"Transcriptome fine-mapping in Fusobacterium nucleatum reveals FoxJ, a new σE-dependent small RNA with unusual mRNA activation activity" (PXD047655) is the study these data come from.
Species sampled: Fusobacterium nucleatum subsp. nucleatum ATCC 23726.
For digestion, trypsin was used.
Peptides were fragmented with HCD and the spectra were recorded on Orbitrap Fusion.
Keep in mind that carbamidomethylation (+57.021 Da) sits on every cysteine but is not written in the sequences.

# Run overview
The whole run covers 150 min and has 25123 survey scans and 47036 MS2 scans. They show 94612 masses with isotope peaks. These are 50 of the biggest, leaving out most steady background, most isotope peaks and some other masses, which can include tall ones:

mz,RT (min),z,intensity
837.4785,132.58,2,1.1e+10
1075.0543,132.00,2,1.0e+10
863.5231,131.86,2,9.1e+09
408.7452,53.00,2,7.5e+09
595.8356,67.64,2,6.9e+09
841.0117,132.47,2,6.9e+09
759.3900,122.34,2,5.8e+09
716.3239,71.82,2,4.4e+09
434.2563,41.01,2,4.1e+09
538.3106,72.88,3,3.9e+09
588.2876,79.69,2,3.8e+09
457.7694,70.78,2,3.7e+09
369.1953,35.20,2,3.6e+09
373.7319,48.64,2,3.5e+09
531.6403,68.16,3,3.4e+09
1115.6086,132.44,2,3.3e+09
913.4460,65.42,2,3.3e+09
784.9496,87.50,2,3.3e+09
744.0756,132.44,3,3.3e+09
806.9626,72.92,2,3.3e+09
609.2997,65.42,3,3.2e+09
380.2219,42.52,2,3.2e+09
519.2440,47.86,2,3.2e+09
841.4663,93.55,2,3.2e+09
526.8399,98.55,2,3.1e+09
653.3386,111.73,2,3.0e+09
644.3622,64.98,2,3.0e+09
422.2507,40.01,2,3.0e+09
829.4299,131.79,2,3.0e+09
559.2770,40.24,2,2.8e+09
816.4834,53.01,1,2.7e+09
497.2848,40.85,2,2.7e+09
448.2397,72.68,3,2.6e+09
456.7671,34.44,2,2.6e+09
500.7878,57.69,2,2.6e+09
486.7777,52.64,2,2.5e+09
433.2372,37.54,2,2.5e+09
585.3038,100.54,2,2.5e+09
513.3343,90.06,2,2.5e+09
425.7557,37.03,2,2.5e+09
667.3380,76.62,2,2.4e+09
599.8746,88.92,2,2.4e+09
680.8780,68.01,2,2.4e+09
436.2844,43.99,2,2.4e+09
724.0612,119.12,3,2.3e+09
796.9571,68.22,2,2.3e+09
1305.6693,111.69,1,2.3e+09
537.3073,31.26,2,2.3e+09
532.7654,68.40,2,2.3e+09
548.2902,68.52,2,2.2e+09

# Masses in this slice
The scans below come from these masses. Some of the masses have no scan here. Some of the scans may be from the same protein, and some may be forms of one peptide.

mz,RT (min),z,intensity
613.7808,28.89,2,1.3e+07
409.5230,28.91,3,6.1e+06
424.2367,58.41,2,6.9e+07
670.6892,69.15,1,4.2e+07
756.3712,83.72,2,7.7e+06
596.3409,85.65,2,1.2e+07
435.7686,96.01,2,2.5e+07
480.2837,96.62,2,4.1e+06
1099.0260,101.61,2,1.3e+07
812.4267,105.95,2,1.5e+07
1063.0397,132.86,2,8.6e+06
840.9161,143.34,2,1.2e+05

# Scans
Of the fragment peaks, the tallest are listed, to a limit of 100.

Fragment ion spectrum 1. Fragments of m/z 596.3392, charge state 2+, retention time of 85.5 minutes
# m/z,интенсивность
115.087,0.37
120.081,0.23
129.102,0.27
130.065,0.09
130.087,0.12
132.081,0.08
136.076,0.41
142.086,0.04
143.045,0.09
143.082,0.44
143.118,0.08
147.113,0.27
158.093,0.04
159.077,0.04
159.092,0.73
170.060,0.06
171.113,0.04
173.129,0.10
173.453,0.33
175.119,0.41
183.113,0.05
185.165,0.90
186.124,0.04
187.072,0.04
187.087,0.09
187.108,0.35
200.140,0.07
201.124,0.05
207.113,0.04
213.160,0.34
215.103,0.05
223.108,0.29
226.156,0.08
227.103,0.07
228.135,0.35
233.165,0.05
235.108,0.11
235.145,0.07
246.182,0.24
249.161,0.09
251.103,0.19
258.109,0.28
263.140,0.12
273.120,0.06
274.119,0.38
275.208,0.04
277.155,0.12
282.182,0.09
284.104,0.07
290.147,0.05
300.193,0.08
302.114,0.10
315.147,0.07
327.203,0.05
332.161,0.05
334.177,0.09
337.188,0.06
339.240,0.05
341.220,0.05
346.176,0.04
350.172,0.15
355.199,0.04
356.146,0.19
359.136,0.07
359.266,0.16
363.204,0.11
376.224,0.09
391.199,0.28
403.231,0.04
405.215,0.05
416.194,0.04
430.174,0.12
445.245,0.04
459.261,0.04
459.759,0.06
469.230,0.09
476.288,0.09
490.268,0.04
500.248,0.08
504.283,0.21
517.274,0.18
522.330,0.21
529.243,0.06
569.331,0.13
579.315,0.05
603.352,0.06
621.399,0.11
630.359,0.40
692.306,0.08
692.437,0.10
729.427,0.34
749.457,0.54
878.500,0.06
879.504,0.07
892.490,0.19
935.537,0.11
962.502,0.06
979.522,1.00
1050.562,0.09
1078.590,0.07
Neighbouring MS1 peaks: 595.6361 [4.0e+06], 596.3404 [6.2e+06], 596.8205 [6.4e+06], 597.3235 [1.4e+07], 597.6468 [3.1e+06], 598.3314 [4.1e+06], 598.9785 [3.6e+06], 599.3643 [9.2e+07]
Peptide: LVSYVLNLDR (0.99)
From: Release factor glutamine methyltransferase (prmC, D5RBT7)
Assignments: 136.076 [Y immonium], 158.093 [y1-NH3], 175.119 [y1], 185.165 [a2], 213.160 [b2], 273.120 [y2-NH3], 282.182 [b3-H2O], 290.147 [y2], 300.193 [b3], 327.203 [int. VLN], 332.161 [int. VSY-H2O], 341.220 [int. LNL], 350.172 [int. VSY], 376.224 [int. YVL], 403.231 [y3], 445.245 [b4-H2O], 490.268 [y8++], 500.248 [y4-NH3], 517.274 [y4], 630.359 [y5], 729.427 [y6], 892.490 [y7], 962.502 [y8-NH3], 979.522 [y8], 1078.590 [y9]
Further peaks fit a co-eluting peptide: AADWGAVYIVK [z=2] - 143.082 [b2], 147.113 [y1], 246.182 [y2], 258.109 [b3], 359.266 [y3], 522.330 [y4], 621.399 [y5], 692.437 [y6], 749.457 [y7], 935.537 [y8], 1050.562 [y9]

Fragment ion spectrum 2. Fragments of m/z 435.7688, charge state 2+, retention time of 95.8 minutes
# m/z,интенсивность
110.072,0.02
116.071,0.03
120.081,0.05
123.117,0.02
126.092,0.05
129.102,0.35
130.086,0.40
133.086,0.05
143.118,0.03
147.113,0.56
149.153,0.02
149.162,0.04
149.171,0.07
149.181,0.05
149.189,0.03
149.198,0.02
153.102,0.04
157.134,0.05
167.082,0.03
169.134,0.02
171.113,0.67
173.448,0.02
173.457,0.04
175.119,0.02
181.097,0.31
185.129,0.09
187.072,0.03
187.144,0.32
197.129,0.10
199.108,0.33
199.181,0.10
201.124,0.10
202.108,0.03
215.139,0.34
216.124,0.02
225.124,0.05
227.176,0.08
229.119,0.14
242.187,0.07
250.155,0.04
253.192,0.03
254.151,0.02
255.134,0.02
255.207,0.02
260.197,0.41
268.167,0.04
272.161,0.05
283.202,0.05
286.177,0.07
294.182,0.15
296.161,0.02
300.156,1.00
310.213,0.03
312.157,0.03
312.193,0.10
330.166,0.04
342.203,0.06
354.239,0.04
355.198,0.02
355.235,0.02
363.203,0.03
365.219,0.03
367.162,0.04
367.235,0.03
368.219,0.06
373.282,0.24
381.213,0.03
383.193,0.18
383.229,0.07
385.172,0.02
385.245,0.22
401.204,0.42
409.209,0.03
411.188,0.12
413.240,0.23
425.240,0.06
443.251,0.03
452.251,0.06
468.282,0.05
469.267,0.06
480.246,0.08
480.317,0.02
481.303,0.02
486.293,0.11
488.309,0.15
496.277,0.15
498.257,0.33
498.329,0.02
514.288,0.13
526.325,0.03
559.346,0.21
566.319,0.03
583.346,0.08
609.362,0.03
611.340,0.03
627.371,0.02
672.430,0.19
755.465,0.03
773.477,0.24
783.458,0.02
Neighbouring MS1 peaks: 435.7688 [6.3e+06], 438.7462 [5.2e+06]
Peptide: none found

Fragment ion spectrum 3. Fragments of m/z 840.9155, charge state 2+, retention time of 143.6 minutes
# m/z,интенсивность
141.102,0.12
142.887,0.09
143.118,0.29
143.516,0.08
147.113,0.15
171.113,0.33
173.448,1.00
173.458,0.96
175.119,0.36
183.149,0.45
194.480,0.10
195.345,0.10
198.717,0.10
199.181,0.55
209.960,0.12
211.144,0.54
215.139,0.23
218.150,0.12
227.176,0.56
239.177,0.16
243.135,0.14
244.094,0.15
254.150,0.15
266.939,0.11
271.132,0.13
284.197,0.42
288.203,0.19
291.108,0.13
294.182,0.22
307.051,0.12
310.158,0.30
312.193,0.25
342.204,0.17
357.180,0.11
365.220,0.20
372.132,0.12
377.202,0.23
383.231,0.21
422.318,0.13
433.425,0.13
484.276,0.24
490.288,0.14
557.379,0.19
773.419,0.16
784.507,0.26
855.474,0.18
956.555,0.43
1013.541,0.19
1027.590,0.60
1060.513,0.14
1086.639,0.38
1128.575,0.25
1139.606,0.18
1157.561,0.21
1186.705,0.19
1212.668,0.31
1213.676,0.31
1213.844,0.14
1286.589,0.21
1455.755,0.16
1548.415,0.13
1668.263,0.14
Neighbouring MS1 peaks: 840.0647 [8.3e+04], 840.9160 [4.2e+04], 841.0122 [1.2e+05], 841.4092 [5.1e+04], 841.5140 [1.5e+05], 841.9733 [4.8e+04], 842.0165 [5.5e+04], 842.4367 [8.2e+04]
Peptide: unknown

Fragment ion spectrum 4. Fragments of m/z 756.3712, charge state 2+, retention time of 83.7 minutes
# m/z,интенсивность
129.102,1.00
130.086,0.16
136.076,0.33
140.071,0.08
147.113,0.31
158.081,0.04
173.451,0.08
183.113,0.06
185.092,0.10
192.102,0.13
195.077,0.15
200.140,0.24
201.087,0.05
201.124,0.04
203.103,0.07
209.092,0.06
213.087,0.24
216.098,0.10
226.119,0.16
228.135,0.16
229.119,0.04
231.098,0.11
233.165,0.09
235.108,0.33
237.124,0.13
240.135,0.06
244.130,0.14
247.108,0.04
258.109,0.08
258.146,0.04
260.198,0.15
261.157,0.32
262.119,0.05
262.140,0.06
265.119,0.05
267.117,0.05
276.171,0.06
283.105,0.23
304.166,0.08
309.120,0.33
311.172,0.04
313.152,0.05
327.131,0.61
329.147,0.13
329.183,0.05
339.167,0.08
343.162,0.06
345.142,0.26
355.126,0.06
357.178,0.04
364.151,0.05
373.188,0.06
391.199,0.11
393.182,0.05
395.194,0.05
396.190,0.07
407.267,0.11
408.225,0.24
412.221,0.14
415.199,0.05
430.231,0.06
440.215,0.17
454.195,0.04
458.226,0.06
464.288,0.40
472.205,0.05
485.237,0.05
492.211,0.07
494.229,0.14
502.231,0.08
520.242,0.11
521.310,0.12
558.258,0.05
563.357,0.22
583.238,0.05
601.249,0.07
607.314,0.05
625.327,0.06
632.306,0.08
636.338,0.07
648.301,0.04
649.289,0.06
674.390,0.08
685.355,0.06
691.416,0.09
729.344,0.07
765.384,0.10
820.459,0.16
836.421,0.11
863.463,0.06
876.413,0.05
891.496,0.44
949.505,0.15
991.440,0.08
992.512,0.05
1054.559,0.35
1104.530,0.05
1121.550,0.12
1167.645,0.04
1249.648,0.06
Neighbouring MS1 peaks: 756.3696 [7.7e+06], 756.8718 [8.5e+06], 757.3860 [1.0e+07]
Peptide: DFKEENLDIFNK (0.99)
From: Release factor glutamine methyltransferase (prmC, D5RBT7)
Assignments: 129.102 [y1-H2O], 130.086 [y1-NH3], 147.113 [y1], 235.108 [a2], 244.130 [y2-NH3], 261.157 [y2], 339.167 [int. ENL-H2O], 343.162 [int. NLD], 357.178 [int. ENL], 373.188 [b3-H2O], 391.199 [b3], 408.225 [y3], 472.205 [int. ENLD], 502.231 [b4-H2O], 520.242 [b4], 521.310 [y4], 625.327 [y10++], 636.338 [y5], 649.289 [b5], 863.463 [y7], 876.413 [b7], 991.440 [b8], 992.512 [y8], 1104.530 [b9], 1121.550 [y9], 1249.648 [y10]
Further peaks fit a co-eluting peptide: ETNLYAEQVGFIK [z=2] - 231.098 [b2], 260.198 [y2], 345.142 [b3], 407.267 [y3], 458.226 [b4], 464.288 [y4], 563.357 [y5], 691.416 [y6], 820.459 [y7], 891.496 [y8], 1054.559 [y9], 1167.645 [y10]

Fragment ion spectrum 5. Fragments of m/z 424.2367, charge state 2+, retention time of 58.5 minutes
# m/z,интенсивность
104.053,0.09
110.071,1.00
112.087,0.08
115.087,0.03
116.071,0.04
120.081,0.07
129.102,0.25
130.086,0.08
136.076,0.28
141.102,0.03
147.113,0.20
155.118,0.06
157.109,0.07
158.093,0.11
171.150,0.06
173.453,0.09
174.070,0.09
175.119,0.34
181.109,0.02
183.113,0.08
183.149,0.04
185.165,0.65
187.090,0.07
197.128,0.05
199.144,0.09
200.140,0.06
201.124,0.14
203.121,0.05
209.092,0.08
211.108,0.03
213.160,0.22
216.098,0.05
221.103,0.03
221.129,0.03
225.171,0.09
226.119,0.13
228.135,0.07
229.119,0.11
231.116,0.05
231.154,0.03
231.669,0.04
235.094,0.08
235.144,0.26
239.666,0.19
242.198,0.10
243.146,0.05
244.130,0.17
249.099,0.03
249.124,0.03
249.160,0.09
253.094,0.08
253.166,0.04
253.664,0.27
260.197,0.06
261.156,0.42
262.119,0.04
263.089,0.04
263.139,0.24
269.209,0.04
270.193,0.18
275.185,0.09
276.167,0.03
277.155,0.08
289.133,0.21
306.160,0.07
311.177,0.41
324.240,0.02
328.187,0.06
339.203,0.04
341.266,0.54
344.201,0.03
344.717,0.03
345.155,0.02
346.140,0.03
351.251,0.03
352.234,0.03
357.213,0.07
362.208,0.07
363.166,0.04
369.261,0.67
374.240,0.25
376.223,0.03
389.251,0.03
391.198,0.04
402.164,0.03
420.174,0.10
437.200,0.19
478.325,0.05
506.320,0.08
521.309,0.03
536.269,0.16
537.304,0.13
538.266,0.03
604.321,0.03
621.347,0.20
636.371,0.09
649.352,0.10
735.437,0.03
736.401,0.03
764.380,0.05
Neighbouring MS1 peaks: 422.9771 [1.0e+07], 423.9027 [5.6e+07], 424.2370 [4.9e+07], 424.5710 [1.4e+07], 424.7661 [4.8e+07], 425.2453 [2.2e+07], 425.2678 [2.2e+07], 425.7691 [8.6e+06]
Peptide: unknown
Seems to contain ions of: RLVHDLVMMR [z=3] - 175.119 [y1], 270.193 [b2], 306.160 [y2], 369.261 [b3], 437.200 [y3], 506.320 [b4], 536.269 [y4], 621.347 [b5], 649.352 [y5], 764.380 [y6]

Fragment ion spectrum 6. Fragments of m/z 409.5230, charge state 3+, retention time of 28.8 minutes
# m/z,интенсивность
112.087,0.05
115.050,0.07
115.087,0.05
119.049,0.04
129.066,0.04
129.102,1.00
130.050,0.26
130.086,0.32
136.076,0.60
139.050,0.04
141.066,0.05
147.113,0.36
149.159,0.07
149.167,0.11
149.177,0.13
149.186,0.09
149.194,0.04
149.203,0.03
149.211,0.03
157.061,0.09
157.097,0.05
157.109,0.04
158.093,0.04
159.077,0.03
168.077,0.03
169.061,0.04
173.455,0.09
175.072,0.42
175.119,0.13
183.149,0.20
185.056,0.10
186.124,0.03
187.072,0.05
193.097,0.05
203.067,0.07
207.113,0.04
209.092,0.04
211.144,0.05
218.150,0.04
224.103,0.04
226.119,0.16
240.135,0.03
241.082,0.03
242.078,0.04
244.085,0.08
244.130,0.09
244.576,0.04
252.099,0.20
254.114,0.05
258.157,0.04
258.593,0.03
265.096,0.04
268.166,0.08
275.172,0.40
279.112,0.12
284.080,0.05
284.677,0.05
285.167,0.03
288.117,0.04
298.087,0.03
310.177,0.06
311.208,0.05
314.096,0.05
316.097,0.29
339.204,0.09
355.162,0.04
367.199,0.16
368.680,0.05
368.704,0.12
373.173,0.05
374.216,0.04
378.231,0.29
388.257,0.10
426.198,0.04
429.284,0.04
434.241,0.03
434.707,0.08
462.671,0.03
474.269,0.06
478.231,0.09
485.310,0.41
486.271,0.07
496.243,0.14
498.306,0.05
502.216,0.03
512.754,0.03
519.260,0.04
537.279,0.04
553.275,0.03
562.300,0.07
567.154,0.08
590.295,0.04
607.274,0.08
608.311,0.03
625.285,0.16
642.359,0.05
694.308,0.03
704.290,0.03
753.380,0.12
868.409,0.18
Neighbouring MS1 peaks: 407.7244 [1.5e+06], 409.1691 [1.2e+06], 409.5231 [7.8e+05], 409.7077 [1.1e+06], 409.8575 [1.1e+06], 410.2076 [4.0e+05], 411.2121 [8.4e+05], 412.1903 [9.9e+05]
Peptide: DSGVDKEEGYK (0.99)
From: Phosphoribosylformylglycinamidine cyclo-ligase (purM, D5RA28)
Assignments: 129.102 [y1-H2O], 130.086 [y1-NH3], 136.076 [Y immonium], 147.113 [y1], 175.072 [a2], 185.056 [b2-H2O], 203.067 [b2], 226.119 [int. SGV-H2O], 242.078 [b3-H2O], 244.130 [int. SGV], 310.177 [y2], 355.162 [int. DKE-H2O], 367.199 [y3], 368.680 [y6-NH3++], 373.173 [int. DKE], 426.198 [y7-NH3++], 434.707 [y7++], 478.231 [y4-H2O], 496.243 [y4], 502.216 [int. DKEE], 512.754 [y9++], 607.274 [y5-H2O], 625.285 [y5], 753.380 [y6], 868.409 [y7]

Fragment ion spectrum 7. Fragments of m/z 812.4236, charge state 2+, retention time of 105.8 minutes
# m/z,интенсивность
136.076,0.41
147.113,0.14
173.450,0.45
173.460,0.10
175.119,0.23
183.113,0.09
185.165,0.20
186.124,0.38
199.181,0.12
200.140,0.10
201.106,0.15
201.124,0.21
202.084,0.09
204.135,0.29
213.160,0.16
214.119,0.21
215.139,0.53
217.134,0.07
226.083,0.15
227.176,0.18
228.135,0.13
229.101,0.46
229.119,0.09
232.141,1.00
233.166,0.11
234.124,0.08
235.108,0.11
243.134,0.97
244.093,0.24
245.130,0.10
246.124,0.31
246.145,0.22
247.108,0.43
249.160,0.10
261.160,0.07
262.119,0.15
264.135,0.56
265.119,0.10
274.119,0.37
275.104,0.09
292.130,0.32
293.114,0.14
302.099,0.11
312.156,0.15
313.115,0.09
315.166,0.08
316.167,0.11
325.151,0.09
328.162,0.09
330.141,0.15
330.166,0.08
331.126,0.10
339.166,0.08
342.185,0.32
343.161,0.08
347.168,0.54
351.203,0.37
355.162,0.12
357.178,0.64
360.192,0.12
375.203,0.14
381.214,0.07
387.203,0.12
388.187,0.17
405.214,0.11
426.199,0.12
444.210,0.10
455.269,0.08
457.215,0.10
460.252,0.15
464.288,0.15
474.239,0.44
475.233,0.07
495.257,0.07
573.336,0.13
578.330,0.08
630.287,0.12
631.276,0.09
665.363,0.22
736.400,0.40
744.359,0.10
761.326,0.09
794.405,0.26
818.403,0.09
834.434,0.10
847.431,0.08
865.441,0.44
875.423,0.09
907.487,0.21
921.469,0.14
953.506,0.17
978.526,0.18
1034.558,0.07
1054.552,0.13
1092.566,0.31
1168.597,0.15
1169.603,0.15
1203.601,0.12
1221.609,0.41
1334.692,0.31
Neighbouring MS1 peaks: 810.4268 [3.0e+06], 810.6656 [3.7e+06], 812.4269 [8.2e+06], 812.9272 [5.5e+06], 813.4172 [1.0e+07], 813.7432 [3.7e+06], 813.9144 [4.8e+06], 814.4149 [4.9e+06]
Peptide: IENVNFIESNLFGK (0.99)
From: Release factor glutamine methyltransferase (prmC, D5RBT7)
Assignments: 147.113 [y1], 186.124 [y2-H2O], 204.135 [y2], 215.139 [a2], 243.134 [b2], 312.156 [int. IES-H2O], 313.115 [int. ESN-H2O], 315.166 [int. SNL], 325.151 [int. ENV-H2O], 328.162 [int. NVN], 330.166 [int. IES], 331.126 [int. ESN], 339.166 [b3-H2O], 343.161 [int. ENV], 351.203 [y3], 357.178 [b3], 375.203 [int. NFI], 444.210 [int. IESN], 464.288 [y4], 475.233 [int. NVNF], 578.330 [y5], 665.363 [y6], 794.405 [y7], 907.487 [y8], 1054.552 [y9], 1168.597 [y10], 1169.603 [y10 isotope]

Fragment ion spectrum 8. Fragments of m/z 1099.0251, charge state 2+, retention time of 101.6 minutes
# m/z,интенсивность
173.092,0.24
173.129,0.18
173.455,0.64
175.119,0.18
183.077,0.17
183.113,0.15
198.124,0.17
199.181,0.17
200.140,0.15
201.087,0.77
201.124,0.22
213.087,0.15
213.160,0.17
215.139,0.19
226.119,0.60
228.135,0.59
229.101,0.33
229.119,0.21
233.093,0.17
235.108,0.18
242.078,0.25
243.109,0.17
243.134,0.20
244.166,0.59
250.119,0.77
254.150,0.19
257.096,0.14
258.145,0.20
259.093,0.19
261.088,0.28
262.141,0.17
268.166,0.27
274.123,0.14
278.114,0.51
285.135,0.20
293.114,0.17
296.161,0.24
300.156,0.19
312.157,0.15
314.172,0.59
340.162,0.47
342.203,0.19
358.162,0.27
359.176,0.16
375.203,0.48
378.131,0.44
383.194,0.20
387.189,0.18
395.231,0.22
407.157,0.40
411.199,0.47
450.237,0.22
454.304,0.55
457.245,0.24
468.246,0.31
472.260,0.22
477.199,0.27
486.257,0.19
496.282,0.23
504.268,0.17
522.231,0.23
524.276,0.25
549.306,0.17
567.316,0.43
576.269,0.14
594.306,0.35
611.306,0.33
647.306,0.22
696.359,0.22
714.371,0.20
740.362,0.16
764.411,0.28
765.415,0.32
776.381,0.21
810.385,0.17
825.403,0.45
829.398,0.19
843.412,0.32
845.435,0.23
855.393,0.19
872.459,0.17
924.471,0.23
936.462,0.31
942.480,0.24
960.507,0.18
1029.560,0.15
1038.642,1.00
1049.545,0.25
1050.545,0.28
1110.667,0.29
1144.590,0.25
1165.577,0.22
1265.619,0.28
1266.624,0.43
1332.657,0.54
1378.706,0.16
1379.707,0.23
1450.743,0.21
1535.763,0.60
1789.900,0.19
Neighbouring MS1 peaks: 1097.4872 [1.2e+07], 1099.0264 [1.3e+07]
Peptide: NYEPQNALTDLGDGLHFYK selected as M+2 (0.65); or NYEPQN[+0.9840]ALTDLGDGLHFYK selected as M+1 (0.15); or NYEPQ[+0.9840]NALTDLGDGLHFYK selected as M+1 (0.05)
Deamidation and a 13C precursor both add about 1 Da.
From: Release factor glutamine methyltransferase (prmC, D5RBT7)
Assignments under the best match: 250.119 [a2], 261.088 [b2-NH3], 278.114 [b2], 407.157 [b3], 457.245 [y3], 594.306 [y4], 764.411 [y6], 765.415 [y6 isotope], 936.462 [y8], 1049.545 [y9], 1050.545 [y9 isotope], 1265.619 [y11], 1266.624 [y11 isotope], 1378.706 [y12], 1379.707 [y12 isotope]

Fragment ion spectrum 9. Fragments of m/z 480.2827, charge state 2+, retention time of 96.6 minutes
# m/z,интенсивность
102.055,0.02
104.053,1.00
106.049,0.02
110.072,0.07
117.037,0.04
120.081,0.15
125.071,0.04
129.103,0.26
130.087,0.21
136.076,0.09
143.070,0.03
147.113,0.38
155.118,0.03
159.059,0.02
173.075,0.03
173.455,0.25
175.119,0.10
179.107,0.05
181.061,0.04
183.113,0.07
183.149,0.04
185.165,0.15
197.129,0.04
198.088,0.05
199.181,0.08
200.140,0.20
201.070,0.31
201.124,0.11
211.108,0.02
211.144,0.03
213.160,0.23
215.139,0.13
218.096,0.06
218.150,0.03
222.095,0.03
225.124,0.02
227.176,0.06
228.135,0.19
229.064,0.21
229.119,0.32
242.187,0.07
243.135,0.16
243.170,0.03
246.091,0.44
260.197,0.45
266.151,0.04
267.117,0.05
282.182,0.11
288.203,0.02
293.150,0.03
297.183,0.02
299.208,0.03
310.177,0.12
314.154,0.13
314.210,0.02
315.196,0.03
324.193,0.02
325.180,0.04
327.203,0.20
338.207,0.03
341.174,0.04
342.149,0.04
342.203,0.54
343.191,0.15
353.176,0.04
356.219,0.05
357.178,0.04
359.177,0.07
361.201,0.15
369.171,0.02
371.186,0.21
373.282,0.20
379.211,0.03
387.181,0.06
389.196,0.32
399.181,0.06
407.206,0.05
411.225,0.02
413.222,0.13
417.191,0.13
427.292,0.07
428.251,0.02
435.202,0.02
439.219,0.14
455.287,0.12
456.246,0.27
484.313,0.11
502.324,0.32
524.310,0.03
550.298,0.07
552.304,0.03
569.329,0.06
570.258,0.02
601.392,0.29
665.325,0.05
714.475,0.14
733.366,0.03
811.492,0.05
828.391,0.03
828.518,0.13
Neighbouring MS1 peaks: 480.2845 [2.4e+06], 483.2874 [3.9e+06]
Peptide: MNLVEILK (0.99)
From: Release factor glutamine methyltransferase (prmC, D5RBT7)
Assignments: 102.055 [E immonium], 104.053 [M immonium], 129.103 [y1-H2O], 130.087 [y1-NH3], 147.113 [y1], 218.096 [a2], 229.064 [b2-NH3], 242.187 [y2-H2O], 243.170 [y2-NH3], 246.091 [b2], 260.197 [y2], 324.193 [int. LVE-H2O], 327.203 [int. NLV], 338.207 [int. EIL-H2O], 342.149 [b3-NH3], 342.203 [int. LVE], 356.219 [int. EIL], 359.177 [b3], 373.282 [y3], 455.287 [int. LVEI], 456.246 [int. NLVE], 484.313 [y4-H2O], 502.324 [y4], 570.258 [b5-NH3], 601.392 [y5], 714.475 [y6], 811.492 [y7-NH3], 828.518 [y7]

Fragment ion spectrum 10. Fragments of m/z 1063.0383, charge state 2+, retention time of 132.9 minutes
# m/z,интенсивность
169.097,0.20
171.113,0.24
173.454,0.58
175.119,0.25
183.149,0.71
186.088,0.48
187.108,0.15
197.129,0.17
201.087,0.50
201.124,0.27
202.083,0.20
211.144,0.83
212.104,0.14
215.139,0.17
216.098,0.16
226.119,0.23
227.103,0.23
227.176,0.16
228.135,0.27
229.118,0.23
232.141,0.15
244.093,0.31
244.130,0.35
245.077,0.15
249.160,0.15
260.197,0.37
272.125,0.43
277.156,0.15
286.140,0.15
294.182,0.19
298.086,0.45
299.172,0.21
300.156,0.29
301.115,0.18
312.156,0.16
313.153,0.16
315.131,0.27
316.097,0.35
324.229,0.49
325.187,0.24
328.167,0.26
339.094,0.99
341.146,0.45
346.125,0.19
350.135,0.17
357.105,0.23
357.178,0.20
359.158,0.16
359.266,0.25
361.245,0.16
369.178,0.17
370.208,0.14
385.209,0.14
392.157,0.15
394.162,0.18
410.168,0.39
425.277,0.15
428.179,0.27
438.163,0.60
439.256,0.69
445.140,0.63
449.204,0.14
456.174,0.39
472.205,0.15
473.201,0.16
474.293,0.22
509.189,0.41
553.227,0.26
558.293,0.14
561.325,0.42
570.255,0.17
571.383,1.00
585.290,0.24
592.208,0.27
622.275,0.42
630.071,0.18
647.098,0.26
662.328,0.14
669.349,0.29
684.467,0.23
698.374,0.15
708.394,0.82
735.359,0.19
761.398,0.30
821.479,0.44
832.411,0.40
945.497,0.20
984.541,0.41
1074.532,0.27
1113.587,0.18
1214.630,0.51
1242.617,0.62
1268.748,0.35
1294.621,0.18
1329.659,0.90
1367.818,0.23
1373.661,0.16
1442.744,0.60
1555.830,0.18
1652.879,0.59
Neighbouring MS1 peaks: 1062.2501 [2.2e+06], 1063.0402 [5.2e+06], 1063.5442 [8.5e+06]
Peptide: N[+0.9840]GVSNPLLDTEYIFSDVLK (0.90)
From: Release factor glutamine methyltransferase (prmC, D5RBT7)
Assignments: 244.130 [a3], 260.197 [y2], 272.125 [b3], 324.229 [int. PLL], 325.187 [int. NPL], 341.146 [b4-H2O], 346.125 [int. DTE], 350.135 [int. FSD], 359.158 [b4], 359.266 [y3], 394.162 [int. TEY], 439.256 [int. PLLD], 449.204 [int. FSDV], 456.174 [b5-NH3], 473.201 [b5], 474.293 [y4], 509.189 [int. DTEY], 553.227 [b6-NH3], 561.325 [y5], 570.255 [b6], 669.349 [int. PLLDTE], 708.394 [y6], 821.479 [y7], 984.541 [y8], 1113.587 [y9], 1214.630 [y10], 1329.659 [y11], 1442.744 [y12], 1555.830 [y13], 1652.879 [y14]

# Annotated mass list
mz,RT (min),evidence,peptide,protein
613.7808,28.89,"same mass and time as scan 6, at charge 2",DSGVDKEEGYK,purM
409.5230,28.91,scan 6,DSGVDKEEGYK,purM
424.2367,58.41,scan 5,unknown,-
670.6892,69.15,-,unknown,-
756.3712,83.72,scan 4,DFKEENLDIFNK,prmC
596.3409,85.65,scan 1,LVSYVLNLDR,prmC
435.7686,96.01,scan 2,unknown,-
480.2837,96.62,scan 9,MNLVEILK,prmC
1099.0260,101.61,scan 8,NYEPQNALTDLGDGLHFYK selected as M+2 (uncertain),prmC
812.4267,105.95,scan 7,IENVNFIESNLFGK,prmC
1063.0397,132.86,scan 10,N[+0.9840]GVSNPLLDTEYIFSDVLK,prmC
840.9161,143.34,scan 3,unknown,-

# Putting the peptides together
- Scans 1, 4, 7, 8, 9 and 10: 6 peptides of Release factor glutamine methyltransferase (prmC, D5RBT7). These scans cover residues 1-8, 29-38, 80-91, 99-117, 244-257 and 288-306 of its 383 residues.